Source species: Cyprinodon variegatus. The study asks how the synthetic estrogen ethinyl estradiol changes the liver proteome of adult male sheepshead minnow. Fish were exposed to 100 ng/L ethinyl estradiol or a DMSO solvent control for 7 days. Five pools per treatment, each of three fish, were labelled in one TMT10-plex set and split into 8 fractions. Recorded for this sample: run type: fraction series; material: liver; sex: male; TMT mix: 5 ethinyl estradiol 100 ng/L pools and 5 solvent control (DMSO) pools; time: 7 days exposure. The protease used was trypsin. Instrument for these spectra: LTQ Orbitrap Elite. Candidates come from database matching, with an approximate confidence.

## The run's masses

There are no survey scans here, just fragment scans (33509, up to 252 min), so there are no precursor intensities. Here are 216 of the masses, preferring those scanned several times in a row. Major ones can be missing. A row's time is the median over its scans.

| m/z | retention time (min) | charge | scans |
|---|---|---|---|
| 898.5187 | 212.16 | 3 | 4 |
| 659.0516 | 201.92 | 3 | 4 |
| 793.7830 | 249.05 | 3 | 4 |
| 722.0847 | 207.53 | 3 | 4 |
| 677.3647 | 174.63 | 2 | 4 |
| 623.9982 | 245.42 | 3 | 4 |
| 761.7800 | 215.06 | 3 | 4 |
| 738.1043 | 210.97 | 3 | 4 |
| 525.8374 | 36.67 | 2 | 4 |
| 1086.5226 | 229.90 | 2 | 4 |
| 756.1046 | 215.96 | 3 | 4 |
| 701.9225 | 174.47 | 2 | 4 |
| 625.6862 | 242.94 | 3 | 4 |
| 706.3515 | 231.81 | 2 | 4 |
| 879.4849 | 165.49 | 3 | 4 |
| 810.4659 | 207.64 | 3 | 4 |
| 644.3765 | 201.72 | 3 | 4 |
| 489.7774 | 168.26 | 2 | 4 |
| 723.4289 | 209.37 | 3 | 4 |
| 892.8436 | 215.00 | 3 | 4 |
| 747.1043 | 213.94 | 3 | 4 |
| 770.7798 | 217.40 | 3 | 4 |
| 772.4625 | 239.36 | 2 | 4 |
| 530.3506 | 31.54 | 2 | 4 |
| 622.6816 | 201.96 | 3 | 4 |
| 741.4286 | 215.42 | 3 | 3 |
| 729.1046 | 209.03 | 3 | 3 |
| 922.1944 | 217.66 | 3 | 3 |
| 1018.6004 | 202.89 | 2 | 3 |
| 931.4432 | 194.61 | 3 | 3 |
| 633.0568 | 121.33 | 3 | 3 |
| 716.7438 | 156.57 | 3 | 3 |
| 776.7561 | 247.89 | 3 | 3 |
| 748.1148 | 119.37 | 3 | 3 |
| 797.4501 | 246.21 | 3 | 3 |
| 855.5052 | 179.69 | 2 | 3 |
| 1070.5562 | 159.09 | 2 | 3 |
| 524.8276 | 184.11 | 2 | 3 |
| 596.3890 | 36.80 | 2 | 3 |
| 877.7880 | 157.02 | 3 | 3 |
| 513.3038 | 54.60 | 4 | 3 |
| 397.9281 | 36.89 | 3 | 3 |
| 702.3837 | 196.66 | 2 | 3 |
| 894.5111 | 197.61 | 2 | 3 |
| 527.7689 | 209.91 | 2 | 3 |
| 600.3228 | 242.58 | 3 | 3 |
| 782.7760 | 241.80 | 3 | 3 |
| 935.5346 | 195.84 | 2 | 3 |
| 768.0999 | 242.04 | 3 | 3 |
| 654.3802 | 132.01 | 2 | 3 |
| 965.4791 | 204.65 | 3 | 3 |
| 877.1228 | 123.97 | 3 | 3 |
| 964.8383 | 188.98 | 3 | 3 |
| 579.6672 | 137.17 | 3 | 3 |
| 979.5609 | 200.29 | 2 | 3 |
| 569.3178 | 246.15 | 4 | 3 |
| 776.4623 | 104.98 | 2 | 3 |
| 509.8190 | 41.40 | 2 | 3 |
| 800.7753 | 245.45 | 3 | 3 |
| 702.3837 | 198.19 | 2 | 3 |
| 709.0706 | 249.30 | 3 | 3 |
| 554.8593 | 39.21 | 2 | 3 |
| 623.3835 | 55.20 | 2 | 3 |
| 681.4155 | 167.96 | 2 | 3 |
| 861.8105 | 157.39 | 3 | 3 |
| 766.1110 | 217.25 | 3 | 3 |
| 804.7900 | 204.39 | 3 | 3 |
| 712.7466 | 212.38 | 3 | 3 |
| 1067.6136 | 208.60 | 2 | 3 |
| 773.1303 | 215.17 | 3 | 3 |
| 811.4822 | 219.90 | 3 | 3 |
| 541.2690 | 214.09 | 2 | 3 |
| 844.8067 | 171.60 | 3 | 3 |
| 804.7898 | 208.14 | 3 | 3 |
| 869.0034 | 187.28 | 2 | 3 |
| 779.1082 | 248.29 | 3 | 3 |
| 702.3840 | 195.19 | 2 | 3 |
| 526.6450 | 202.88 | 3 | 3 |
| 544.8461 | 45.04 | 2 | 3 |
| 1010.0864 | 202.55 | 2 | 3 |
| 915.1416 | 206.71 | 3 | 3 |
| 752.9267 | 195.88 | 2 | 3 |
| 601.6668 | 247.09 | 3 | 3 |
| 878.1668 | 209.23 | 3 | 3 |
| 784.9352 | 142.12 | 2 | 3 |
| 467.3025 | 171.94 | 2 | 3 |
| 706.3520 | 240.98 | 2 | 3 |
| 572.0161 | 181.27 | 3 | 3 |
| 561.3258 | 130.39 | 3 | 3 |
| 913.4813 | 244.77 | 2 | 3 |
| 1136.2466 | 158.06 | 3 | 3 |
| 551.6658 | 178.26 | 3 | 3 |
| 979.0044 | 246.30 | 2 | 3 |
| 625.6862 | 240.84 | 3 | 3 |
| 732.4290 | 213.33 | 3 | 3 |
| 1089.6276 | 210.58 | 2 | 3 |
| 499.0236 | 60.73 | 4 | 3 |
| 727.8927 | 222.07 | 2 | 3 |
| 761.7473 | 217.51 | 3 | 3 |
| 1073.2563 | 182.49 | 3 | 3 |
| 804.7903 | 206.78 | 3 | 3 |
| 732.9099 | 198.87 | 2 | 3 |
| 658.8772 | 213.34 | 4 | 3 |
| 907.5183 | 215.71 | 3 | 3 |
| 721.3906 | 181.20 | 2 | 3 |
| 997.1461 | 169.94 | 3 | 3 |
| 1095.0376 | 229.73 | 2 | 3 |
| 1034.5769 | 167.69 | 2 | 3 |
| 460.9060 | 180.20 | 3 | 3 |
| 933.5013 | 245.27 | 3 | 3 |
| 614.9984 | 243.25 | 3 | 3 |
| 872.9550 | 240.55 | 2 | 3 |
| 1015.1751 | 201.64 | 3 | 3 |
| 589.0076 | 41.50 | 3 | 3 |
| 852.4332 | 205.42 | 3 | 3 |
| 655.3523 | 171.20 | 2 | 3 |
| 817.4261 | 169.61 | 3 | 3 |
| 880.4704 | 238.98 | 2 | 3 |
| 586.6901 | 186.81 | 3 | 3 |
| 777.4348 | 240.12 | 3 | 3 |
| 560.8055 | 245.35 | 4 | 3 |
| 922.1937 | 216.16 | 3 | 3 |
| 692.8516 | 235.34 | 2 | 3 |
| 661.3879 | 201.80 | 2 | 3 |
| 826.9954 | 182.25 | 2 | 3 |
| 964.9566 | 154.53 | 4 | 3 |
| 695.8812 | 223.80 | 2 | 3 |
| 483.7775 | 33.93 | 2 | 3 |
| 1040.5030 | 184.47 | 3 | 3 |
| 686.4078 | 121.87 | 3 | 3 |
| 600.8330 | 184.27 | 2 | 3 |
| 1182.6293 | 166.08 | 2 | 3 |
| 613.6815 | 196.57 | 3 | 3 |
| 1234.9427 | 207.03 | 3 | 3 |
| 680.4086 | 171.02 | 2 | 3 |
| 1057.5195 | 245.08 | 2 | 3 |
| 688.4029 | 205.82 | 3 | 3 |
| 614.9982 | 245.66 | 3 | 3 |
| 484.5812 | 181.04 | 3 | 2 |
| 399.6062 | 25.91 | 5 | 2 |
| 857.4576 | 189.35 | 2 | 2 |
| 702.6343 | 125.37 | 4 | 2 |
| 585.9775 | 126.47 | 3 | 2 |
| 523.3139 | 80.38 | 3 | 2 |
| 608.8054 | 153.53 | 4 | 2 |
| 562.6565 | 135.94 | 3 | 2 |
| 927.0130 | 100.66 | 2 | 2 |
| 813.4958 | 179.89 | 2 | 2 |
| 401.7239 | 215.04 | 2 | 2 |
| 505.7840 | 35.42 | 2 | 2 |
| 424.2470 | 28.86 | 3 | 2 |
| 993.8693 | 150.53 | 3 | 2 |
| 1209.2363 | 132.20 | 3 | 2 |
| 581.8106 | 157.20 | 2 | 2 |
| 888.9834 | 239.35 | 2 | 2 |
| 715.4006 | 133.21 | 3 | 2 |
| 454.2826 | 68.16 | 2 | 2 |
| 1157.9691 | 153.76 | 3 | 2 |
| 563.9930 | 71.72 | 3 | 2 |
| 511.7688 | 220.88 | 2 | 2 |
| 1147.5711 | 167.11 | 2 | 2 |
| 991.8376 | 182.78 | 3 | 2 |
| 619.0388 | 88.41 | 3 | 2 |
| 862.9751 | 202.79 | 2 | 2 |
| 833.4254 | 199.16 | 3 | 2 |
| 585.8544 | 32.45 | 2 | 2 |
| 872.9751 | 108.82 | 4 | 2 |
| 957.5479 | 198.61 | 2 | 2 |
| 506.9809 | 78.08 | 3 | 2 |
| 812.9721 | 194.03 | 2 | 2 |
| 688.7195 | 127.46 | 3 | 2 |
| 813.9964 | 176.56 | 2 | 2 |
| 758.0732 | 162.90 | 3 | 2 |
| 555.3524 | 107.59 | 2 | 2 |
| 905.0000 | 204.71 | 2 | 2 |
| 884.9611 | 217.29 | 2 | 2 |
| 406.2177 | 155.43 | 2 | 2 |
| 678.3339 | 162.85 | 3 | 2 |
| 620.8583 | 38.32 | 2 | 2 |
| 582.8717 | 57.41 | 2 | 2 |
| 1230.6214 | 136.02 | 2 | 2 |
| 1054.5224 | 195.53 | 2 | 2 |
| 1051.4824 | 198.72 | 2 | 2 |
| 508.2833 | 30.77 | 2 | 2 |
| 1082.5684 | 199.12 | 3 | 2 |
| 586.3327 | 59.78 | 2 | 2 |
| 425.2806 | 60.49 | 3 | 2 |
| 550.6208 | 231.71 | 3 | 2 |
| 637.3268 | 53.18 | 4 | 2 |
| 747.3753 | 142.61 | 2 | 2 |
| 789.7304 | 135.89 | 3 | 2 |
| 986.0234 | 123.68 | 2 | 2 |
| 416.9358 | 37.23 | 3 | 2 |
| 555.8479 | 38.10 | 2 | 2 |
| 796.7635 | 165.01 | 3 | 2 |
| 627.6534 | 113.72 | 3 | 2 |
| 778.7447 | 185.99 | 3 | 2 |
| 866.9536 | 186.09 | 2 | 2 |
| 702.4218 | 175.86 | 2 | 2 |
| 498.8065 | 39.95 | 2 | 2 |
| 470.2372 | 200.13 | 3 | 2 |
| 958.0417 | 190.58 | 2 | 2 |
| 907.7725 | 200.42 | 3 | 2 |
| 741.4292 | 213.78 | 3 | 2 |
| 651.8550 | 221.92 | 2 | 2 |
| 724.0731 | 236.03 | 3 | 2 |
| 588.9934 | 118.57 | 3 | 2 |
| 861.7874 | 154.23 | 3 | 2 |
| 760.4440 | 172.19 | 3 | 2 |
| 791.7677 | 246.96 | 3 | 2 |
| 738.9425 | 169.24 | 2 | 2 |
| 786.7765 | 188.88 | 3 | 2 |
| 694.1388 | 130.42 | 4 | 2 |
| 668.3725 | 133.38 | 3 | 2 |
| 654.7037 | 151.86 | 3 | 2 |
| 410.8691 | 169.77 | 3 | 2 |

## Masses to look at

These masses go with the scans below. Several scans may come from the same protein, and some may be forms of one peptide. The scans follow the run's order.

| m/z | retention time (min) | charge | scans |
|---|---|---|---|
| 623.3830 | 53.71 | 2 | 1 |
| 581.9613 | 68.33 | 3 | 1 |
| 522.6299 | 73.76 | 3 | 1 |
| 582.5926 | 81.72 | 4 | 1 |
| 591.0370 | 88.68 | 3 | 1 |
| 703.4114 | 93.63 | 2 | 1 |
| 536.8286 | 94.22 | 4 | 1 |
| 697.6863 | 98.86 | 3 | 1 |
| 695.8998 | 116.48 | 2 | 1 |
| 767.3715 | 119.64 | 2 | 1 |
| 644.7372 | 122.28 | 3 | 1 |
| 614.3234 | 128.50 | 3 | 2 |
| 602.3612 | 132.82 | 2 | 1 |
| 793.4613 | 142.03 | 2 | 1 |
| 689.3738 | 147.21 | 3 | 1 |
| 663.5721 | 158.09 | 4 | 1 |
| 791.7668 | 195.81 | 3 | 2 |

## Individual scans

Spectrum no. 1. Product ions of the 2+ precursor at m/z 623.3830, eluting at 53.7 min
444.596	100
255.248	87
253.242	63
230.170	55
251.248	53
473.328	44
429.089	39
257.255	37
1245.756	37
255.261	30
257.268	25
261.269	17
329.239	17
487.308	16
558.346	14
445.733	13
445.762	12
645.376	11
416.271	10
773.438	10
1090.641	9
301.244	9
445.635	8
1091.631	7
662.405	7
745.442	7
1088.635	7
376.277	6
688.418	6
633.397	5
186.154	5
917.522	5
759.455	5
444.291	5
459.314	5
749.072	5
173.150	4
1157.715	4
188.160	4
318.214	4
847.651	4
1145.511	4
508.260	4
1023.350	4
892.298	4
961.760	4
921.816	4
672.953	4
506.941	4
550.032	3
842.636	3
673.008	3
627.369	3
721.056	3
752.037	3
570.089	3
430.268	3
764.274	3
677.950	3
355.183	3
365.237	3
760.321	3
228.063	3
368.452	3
Leading candidate: [TMT6plex]-VSAASQPK[TMT6plex]
Confidence: very high
Source protein: MAP7 domain containing 1a (MAP7D1, A0A3Q2D883)
Interpreted peaks: 230.170 = whole tag, 473.328 = y2, 1245.756 = parent, 329.239 = b1, 487.308 = b3, 558.346 = b4, 645.376 = b5, 416.271 = b2, 773.438 = b6, 301.244 = a1, 745.442 = a6, 376.277 = y1, 688.418 = y4, 917.522 = y7, 759.455 = y5, 459.314 = a3, 627.369 = b5-H2O

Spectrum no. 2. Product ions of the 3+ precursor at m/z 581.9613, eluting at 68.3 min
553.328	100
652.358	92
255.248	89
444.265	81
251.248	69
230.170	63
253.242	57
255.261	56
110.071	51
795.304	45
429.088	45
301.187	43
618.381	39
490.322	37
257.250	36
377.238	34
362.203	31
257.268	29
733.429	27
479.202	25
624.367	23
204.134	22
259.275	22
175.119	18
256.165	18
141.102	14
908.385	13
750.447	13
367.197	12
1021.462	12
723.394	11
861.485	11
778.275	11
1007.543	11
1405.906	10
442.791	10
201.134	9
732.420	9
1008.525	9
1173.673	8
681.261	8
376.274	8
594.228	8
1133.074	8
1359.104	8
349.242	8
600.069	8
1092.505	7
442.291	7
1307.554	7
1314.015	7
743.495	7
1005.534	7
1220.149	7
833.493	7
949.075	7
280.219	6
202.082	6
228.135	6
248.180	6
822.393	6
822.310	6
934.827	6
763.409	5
Leading candidate: [TMT6plex]-VDHAALLNSDC[Carbamidomethyl]SGR
Confidence: very high
Source protein: Phenazine biosynthesis like protein domain containing (A0A3Q2CSM0)
Interpreted peaks: 553.328 = a3, 652.358 = b4, 444.265 = b2, 230.170 = whole tag, 110.071 = immonium H, 795.304 = y7, 362.203 = b5^2, 479.202 = y4, 624.367 = a4, 175.119 = y1, 256.165 = internal AAL, 908.385 = y8, 1021.462 = y9, 723.394 = b5, 778.275 = y7-NH3, 681.261 = y6, 594.228 = y5, 1092.505 = y10

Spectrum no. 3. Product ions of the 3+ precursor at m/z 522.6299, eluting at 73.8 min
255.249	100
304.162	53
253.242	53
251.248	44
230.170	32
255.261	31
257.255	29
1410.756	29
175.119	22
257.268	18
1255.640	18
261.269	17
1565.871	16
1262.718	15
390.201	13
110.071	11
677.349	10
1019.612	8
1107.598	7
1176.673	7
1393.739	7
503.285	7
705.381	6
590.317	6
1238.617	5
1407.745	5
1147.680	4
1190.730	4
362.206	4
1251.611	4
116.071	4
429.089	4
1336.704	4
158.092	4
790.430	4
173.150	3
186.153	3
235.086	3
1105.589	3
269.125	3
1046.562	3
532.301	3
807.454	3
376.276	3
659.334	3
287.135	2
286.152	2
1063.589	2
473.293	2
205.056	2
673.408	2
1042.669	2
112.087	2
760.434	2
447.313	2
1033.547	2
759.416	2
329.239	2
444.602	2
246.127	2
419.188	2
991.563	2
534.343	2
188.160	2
Leading candidate: [TMT6plex]-C[Carbamidomethyl]LSSLK[TMT6plex]DER
Confidence: very high
Source protein: 6-phosphogluconate dehydrogenase, decarboxylating (A0A3Q2FZD7)
Interpreted peaks: 304.162 = y2, 230.170 = whole tag, 175.119 = y1, 1565.871 = parent, 1262.718 = b7, 390.201 = b1, 677.349 = b4, 1176.673 = y8, 503.285 = b2, 590.317 = b3, 1147.680 = b6, 362.206 = a1, 158.092 = y1-NH3, 790.430 = b5, 1046.562 = y7-NH3, 532.301 = y7^2, 659.334 = b4-H2O, 287.135 = y2-NH3, 286.152 = y2-H2O, 1063.589 = y7, 673.408 = internal SLK[TMT6plex]D, 112.087 = immonium R-NH3, 759.416 = y4-NH3, 419.188 = y3

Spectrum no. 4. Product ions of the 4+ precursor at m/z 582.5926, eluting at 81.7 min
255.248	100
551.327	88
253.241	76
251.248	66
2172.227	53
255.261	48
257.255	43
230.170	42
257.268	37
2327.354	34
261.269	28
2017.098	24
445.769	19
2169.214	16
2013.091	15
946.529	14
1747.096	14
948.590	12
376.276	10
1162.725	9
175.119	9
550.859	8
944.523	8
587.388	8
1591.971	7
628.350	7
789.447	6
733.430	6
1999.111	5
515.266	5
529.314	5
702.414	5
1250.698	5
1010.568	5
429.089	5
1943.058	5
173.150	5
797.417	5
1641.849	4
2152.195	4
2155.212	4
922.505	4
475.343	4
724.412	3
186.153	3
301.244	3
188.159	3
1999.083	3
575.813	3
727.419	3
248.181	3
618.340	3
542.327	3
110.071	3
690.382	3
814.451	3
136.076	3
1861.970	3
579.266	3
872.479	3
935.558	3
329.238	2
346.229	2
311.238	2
Leading candidate: [TMT6plex]-VK[TMT6plex]FDEC[Carbamidomethyl]K[TMT6plex]EEVK[TMT6plex]
Confidence: high
Source protein: Ran-specific GTPase-activating protein (A0A3Q2GFB6)
Interpreted peaks: 230.170 = whole tag, 2327.354 = parent, 948.590 = b4, 376.276 = y1, 789.447 = b7-NH3^2, 733.430 = y4, 1999.111 = y10, 1641.849 = y9, 475.343 = y2, 301.244 = a1, 618.340 = b9^3, 690.382 = y7^2, 329.238 = b1

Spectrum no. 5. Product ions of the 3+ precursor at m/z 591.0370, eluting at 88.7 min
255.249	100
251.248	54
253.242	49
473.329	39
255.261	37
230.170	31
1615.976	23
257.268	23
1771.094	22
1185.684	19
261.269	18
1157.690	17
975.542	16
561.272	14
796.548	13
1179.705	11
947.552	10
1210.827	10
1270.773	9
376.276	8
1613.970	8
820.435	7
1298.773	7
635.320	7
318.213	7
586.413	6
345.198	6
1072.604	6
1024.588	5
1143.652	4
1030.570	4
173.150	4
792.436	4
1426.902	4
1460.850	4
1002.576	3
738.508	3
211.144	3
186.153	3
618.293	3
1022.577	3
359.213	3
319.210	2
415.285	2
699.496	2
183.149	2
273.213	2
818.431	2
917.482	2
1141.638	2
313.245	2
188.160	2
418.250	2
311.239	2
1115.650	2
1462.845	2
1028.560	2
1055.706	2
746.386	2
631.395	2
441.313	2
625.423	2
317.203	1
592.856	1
Leading candidate: [TMT6plex]-DTDGK[TMT6plex]PLLPK[TMT6plex]
Confidence: very high
Source protein: 6-phosphogluconate dehydrogenase, decarboxylating (A0A3Q2FZD7)
Interpreted peaks: 473.329 = y2, 230.170 = whole tag, 1771.094 = parent, 1185.684 = b7, 1157.690 = a7, 975.542 = b5, 561.272 = b3, 796.548 = y5, 947.552 = a5, 1210.827 = y7, 1270.773 = a8, 376.276 = y1, 1298.773 = b8, 586.413 = y3, 345.198 = b1, 1072.604 = b6, 1426.902 = y9, 618.293 = b4, 699.496 = y4, 418.250 = a2, 625.423 = internal GK[TMT6plex]PL, 317.203 = a1

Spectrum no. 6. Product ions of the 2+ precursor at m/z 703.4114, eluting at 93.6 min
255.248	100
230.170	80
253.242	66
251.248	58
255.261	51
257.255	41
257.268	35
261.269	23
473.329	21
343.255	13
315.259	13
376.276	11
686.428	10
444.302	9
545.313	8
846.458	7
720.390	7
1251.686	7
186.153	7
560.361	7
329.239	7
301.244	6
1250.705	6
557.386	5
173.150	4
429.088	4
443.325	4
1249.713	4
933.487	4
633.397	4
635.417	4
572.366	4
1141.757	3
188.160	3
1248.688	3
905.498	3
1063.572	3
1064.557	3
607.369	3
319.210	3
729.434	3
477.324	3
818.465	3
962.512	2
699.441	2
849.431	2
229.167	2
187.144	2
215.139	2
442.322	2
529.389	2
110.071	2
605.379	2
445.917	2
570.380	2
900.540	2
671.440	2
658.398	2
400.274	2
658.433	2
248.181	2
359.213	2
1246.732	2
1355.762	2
Leading candidate: [TMT6plex]-ITLEC[Carbamidomethyl]SPK[TMT6plex]
Confidence: very high
Source protein: Glucosamine 6-phosphate N-acetyltransferase (A0A3Q2CDN4)
Interpreted peaks: 230.170 = whole tag, 473.329 = y2, 343.255 = b1, 315.259 = a1, 376.276 = y1, 686.428 = b4, 444.302 = b2, 846.458 = b5, 720.390 = y4, 560.361 = y3, 557.386 = b3, 933.487 = b6, 905.498 = a6, 1063.572 = y7, 818.465 = a5, 962.512 = y6, 849.431 = y5, 529.389 = a3, 658.433 = a4

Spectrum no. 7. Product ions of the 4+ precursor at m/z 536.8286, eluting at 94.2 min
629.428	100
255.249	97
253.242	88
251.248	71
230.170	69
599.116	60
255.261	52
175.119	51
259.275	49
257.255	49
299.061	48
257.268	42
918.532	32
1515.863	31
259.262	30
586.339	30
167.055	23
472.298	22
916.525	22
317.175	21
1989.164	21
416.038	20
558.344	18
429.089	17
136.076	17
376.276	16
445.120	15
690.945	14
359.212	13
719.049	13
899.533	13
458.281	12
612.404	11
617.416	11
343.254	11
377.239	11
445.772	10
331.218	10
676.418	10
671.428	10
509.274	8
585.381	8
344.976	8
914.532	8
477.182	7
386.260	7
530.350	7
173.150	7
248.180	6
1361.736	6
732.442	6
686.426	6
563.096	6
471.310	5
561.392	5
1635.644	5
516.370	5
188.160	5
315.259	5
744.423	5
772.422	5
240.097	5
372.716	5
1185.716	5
Leading candidate: [TMT6plex]-ELLTLDEK[TMT6plex]DPK[TMT6plex]R
Confidence: very high
Source protein: Small ribosomal subunit protein uS4 (A0A3Q2FMP9)
Interpreted peaks: 629.428 = y3, 230.170 = whole tag, 175.119 = y1, 1515.863 = b9, 472.298 = b2, 359.212 = b1, 612.404 = y3-NH3, 331.218 = a1, 585.381 = b3, 914.532 = b6, 686.426 = b4

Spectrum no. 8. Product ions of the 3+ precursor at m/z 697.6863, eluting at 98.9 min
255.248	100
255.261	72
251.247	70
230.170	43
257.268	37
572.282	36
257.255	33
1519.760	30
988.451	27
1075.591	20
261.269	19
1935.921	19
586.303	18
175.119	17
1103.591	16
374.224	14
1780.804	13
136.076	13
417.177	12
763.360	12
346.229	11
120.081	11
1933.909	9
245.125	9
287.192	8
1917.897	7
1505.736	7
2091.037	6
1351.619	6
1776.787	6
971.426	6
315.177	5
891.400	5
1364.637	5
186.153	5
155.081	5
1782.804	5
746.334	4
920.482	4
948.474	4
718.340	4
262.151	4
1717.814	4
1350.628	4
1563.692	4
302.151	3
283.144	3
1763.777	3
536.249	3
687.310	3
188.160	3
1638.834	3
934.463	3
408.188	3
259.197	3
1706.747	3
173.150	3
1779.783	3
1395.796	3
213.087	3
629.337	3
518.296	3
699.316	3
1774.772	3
Leading candidate: [TMT6plex]-GSPDC[Carbamidomethyl]K[TMT6plex]PGFDFYSR
Confidence: very high
Source protein: Phenazine biosynthesis like protein domain containing (A0A3Q2CSM0)
Interpreted peaks: 230.170 = whole tag, 572.282 = y4, 1519.760 = b10, 988.451 = y8, 1075.591 = a6, 586.303 = b4, 175.119 = y1, 1103.591 = b6, 374.224 = b2, 136.076 = immonium Y, 417.177 = internal PGFD, 346.229 = a2, 120.081 = immonium F, 245.125 = y2-NH3, 287.192 = b1, 1505.736 = y10, 2091.037 = parent, 971.426 = y8-NH3, 891.400 = y7, 746.334 = b5, 718.340 = a5, 262.151 = y2, 1717.814 = y12, 302.151 = internal PGF, 687.310 = y5, 408.188 = y3-NH3, 259.197 = a1, 629.337 = b8^2

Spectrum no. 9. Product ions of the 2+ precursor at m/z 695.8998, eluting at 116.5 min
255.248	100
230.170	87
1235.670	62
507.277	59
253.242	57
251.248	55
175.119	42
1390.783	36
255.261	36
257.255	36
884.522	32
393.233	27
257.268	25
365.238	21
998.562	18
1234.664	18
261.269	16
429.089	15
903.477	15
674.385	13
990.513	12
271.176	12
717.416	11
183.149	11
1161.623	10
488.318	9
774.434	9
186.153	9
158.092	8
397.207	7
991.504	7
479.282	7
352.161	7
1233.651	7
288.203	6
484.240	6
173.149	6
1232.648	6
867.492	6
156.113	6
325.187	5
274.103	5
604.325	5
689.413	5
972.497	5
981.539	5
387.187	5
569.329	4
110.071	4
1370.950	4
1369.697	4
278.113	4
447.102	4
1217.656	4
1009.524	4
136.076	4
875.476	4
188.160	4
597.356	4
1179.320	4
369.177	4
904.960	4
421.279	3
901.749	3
Leading candidate: [TMT6plex]-YNPIGESILR
Confidence: very high
Source protein: AMP deaminase (A0A3Q2DQ73)
Interpreted peaks: 230.170 = whole tag, 507.277 = b2, 175.119 = y1, 1390.783 = parent, 884.522 = y8, 393.233 = b1, 365.238 = a1, 998.562 = y9, 903.477 = b6, 674.385 = y6, 990.513 = b7, 271.176 = y2-NH3, 717.416 = b4, 488.318 = y4, 774.434 = b5, 158.092 = y1-NH3, 397.207 = internal PIGE, 479.282 = a2, 288.203 = y2, 484.240 = internal PIGES, 867.492 = y8-NH3, 325.187 = internal NPI, 274.103 = internal GES, 604.325 = b3, 972.497 = b7-H2O, 981.539 = y9-NH3, 387.187 = internal IGES, 136.076 = immonium Y

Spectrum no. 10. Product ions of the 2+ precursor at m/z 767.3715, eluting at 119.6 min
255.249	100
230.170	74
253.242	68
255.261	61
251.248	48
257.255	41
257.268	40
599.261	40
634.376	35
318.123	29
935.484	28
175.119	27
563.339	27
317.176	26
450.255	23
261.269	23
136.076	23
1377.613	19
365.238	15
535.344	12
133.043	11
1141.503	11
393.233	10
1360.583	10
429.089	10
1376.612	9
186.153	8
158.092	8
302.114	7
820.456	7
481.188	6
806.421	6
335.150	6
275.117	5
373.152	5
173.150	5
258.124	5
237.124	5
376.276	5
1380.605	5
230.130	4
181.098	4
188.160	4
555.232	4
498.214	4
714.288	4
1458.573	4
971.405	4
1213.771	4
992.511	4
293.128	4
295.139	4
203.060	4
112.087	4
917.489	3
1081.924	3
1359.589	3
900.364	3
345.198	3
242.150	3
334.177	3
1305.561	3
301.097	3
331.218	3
Leading candidate: [TMT6plex]-YGLAWDTYC[Carbamidomethyl]R
Confidence: very high
Source protein: Delta(14)-sterol reductase TM7SF2 (A0A3Q2DA06)
Interpreted peaks: 230.170 = whole tag, 599.261 = y4, 634.376 = b4, 318.123 = y2-NH3, 935.484 = b6, 175.119 = y1, 563.339 = b3, 450.255 = b2, 136.076 = immonium Y, 365.238 = a1, 535.344 = a3, 133.043 = immonium C(cam), 1141.503 = y9, 393.233 = b1, 158.092 = y1-NH3, 820.456 = b5, 481.188 = y3-NH3, 335.150 = y2, 373.152 = internal AWD, 498.214 = y3, 714.288 = y5, 971.405 = y7, 112.087 = immonium R-NH3, 900.364 = y6, 242.150 = internal GLA

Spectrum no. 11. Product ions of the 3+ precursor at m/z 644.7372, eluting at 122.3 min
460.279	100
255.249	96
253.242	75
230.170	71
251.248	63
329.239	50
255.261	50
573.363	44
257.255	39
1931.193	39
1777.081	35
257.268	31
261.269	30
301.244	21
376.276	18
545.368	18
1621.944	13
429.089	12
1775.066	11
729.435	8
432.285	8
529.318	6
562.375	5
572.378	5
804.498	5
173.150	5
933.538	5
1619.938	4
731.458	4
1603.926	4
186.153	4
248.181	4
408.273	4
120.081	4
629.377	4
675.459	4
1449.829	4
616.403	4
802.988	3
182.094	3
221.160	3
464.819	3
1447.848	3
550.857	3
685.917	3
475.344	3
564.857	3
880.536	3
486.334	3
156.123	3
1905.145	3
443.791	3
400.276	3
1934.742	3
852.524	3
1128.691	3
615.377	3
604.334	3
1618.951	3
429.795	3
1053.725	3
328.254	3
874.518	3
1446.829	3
Leading candidate: [TMT6plex]-VAEK[TMT6plex]LEELSVK[TMT6plex]
Confidence: high
Source protein: Ran-specific GTPase-activating protein (A0A3Q2GFB6)
Interpreted peaks: 230.170 = whole tag, 329.239 = b1, 301.244 = a1, 376.276 = y1, 729.435 = b9^2, 529.318 = b3, 562.375 = y3, 804.498 = y5, 933.538 = y6, 629.377 = b7^2, 675.459 = y4, 685.917 = b8^2, 475.344 = y2, 564.857 = b6^2, 443.791 = b4^2, 400.276 = b2, 1128.691 = b6

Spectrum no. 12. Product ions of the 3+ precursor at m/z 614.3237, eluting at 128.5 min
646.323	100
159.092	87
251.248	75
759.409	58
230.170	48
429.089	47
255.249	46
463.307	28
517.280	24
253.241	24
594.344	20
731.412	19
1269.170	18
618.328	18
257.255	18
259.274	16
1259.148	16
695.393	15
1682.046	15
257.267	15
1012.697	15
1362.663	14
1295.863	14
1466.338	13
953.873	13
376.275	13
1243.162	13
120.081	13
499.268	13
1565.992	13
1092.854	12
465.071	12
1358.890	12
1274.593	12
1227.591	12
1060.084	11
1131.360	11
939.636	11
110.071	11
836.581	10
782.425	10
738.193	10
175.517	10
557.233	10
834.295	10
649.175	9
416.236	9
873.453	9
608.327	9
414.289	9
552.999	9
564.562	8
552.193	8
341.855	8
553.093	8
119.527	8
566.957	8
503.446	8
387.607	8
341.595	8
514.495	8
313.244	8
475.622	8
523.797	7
Leading candidate: [TMT6plex]-DATELWNSTMSK[TMT6plex]
Confidence: very high
Source protein: Bulb-type lectin domain-containing protein (A0A3Q2DWG2)
Interpreted peaks: 646.323 = b4, 159.092 = immonium W, 759.409 = b5, 230.170 = whole tag, 463.307 = y2, 517.280 = b3, 594.344 = y3, 731.412 = a5, 618.328 = a4, 695.393 = y4, 376.275 = y1, 499.268 = b3-H2O, 782.425 = y5, 416.236 = b2

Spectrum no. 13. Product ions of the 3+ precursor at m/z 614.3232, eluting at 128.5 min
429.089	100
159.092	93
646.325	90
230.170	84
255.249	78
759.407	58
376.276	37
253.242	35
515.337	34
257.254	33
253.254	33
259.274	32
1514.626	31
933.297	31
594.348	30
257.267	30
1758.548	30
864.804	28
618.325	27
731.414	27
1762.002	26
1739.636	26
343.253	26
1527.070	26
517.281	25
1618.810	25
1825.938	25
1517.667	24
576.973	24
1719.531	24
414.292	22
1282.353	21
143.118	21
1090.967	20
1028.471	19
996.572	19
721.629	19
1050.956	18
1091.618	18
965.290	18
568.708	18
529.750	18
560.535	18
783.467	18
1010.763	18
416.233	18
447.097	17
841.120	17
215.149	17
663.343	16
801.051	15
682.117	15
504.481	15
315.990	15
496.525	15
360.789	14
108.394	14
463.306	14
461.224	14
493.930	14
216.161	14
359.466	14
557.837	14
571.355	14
Same precursor as scan 12 and at about the same time. Recurring here: scan 12's b2, b3, b4, b5, y1, y2 and y3.
Leading candidate: [TMT6plex]-DATELWNSTMSK[TMT6plex]
Confidence: very high
Source protein: Bulb-type lectin domain-containing protein (A0A3Q2DWG2)
Interpreted peaks: 159.092 = immonium W, 646.325 = b4, 230.170 = whole tag, 759.407 = b5, 376.276 = y1, 594.348 = y3, 618.325 = a4, 731.414 = a5, 517.281 = b3, 416.233 = b2, 463.306 = y2

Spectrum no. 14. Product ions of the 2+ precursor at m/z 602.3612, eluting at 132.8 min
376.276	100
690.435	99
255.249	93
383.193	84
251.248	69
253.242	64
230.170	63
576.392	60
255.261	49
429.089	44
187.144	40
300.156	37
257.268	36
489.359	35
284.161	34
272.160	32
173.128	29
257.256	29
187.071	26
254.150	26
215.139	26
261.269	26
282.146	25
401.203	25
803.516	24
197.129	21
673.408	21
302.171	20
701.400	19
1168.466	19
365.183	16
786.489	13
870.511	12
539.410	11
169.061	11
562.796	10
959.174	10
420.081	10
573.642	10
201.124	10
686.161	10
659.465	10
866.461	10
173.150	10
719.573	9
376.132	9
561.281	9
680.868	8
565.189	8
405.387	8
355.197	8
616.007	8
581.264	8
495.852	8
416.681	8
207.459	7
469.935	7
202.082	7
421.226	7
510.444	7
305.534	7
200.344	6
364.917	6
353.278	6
Leading candidate: [Acetyl]-GSLTLNSLK[TMT6plex]
Confidence: very high
Source protein: Acyl-coenzyme A thioesterase 13 (A0A3Q2FF38)
Interpreted peaks: 376.276 = y1, 690.435 = y4, 383.193 = b4-H2O, 230.170 = whole tag, 576.392 = y3, 300.156 = b3, 489.359 = y2, 284.161 = internal SLT-H2O, 272.160 = a3, 187.071 = b2, 282.146 = b3-H2O, 401.203 = b4, 803.516 = y5, 673.408 = y4-NH3, 302.171 = internal SLT, 786.489 = y5-NH3, 169.061 = b2-H2O

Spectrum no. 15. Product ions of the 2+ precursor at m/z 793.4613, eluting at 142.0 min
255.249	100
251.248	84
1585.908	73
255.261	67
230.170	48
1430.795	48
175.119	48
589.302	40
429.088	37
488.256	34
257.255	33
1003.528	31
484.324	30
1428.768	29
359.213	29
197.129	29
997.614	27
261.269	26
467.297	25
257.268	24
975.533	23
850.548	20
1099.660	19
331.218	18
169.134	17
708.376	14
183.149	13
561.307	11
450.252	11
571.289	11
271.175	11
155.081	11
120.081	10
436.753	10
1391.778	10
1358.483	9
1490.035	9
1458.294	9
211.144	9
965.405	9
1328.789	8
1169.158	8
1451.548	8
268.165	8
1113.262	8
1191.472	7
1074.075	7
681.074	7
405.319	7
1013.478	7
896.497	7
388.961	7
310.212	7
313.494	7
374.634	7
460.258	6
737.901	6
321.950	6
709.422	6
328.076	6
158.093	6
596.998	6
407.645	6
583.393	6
Leading candidate: unknown

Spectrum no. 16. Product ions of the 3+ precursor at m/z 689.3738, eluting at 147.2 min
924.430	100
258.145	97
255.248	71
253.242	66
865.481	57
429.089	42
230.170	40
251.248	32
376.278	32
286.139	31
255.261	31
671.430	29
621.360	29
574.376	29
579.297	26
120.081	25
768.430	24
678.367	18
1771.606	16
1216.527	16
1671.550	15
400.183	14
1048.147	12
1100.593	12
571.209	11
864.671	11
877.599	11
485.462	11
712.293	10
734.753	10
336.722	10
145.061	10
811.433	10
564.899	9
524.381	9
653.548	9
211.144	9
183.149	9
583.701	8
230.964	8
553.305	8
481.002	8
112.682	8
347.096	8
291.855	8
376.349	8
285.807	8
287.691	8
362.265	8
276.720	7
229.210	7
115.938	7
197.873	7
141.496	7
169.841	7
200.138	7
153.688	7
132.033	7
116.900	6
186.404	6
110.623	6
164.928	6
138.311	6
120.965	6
Leading candidate: [TMT6plex]-EGYVMDFPLNPPTK[TMT6plex]
Confidence: high
Source protein: Phenazine biosynthesis like protein domain containing (A0A3Q2CSM0)
Interpreted peaks: 924.430 = b6, 230.170 = whole tag, 376.278 = y1, 671.430 = y4, 574.376 = y3, 579.297 = b3, 120.081 = immonium F, 678.367 = b4, 287.691 = y3^2

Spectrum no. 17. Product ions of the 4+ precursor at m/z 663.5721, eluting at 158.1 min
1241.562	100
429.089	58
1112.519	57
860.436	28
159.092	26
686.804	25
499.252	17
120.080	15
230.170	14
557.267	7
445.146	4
Leading candidate: [TMT6plex]-DVLGMDHDEMAQAFDAWNK[TMT6plex]
Confidence: high
Source protein: 6-phosphogluconate dehydrogenase, decarboxylating (A0A3Q2FZD7)
Interpreted peaks: 1241.562 = b9, 1112.519 = b8, 860.436 = b6, 159.092 = immonium W, 686.804 = b10^2, 499.252 = b7^2, 120.080 = immonium F, 230.170 = whole tag

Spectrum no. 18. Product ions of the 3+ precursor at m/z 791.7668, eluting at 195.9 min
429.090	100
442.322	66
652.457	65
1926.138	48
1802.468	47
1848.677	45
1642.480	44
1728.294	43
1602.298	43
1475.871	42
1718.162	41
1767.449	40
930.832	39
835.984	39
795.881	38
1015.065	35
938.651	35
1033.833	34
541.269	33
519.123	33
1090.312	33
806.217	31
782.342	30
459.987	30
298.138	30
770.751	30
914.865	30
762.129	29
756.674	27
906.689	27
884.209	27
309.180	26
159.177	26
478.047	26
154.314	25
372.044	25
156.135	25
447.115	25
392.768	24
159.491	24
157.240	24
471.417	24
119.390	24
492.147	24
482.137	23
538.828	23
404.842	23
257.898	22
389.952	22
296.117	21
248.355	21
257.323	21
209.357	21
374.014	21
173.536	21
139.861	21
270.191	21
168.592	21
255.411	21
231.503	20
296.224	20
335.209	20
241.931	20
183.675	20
Leading candidate: [TMT6plex]-LVPLLEAGDIIIDGGNSEYR
Confidence: low
Source protein: 6-phosphogluconate dehydrogenase, decarboxylating (A0A3Q2FZD7), if the peptide is right
Interpreted peaks: 442.322 = b2, 652.457 = b4, 795.881 = y15-H2O^2, 782.342 = y7

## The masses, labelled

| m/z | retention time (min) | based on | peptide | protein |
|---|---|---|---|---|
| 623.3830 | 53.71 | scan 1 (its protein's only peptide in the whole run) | [TMT6plex]-VSAASQPK[TMT6plex] | MAP7D1 (rests on one peptide) |
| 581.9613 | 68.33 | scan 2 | [TMT6plex]-VDHAALLNSDC[Carbamidomethyl]SGR | Phenazine biosynthesis like protein domain containing (A0A3Q2CSM0) |
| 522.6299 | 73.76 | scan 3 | [TMT6plex]-C[Carbamidomethyl]LSSLK[TMT6plex]DER | 6-phosphogluconate dehydrogenase, decarboxylating (A0A3Q2FZD7) |
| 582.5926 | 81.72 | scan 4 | [TMT6plex]-VK[TMT6plex]FDEC[Carbamidomethyl]K[TMT6plex]EEVK[TMT6plex] | Ran-specific GTPase-activating protein (A0A3Q2GFB6) |
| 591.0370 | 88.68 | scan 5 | [TMT6plex]-DTDGK[TMT6plex]PLLPK[TMT6plex] | 6-phosphogluconate dehydrogenase, decarboxylating (A0A3Q2FZD7) |
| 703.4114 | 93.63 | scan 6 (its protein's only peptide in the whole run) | [TMT6plex]-ITLEC[Carbamidomethyl]SPK[TMT6plex] | Glucosamine 6-phosphate N-acetyltransferase (A0A3Q2CDN4) (rests on one peptide) |
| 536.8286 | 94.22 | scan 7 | [TMT6plex]-ELLTLDEK[TMT6plex]DPK[TMT6plex]R | Small ribosomal subunit protein uS4 (A0A3Q2FMP9) |
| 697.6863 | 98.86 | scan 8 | [TMT6plex]-GSPDC[Carbamidomethyl]K[TMT6plex]PGFDFYSR | Phenazine biosynthesis like protein domain containing (A0A3Q2CSM0) |
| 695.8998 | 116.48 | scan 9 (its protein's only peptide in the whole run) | [TMT6plex]-YNPIGESILR | AMP deaminase (A0A3Q2DQ73) (rests on one peptide) |
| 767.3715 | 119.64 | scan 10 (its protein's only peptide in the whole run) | [TMT6plex]-YGLAWDTYC[Carbamidomethyl]R | Delta(14)-sterol reductase TM7SF2 (A0A3Q2DA06) (rests on one peptide) |
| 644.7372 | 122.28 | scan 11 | [TMT6plex]-VAEK[TMT6plex]LEELSVK[TMT6plex] | Ran-specific GTPase-activating protein (A0A3Q2GFB6) |
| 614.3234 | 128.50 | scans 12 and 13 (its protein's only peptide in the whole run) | [TMT6plex]-DATELWNSTMSK[TMT6plex] | Bulb-type lectin domain-containing protein (A0A3Q2DWG2) (rests on one peptide) |
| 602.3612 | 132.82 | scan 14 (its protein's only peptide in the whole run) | [Acetyl]-GSLTLNSLK[TMT6plex] | Acyl-coenzyme A thioesterase 13 (A0A3Q2FF38) (rests on one peptide) |
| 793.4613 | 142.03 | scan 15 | unknown | - |
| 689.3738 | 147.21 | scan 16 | [TMT6plex]-EGYVMDFPLNPPTK[TMT6plex] | Phenazine biosynthesis like protein domain containing (A0A3Q2CSM0) |
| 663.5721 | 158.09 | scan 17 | [TMT6plex]-DVLGMDHDEMAQAFDAWNK[TMT6plex] | 6-phosphogluconate dehydrogenase, decarboxylating (A0A3Q2FZD7) |
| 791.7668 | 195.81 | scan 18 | [TMT6plex]-LVPLLEAGDIIIDGGNSEYR (uncertain) | 6-phosphogluconate dehydrogenase, decarboxylating (A0A3Q2FZD7), if the peptide is right |

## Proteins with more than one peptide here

- Scans 2, 8 and 16: 3 peptides of Phenazine biosynthesis like protein domain containing (A0A3Q2CSM0). These scans cover residues 117-130, 179-192 and 202-215 of its 287 residues.
- Scans 3, 5 and 17: 3 peptides of 6-phosphogluconate dehydrogenase, decarboxylating (A0A3Q2FZD7). These scans cover residues 207-225, 244-253 and 289-297 of its 483 residues. Scan 18 may belong here too.
- Scans 4 and 11: 2 peptides of Ran-specific GTPase-activating protein (A0A3Q2GFB6). These scans cover residues 152-162 and 177-187 of its 218 residues.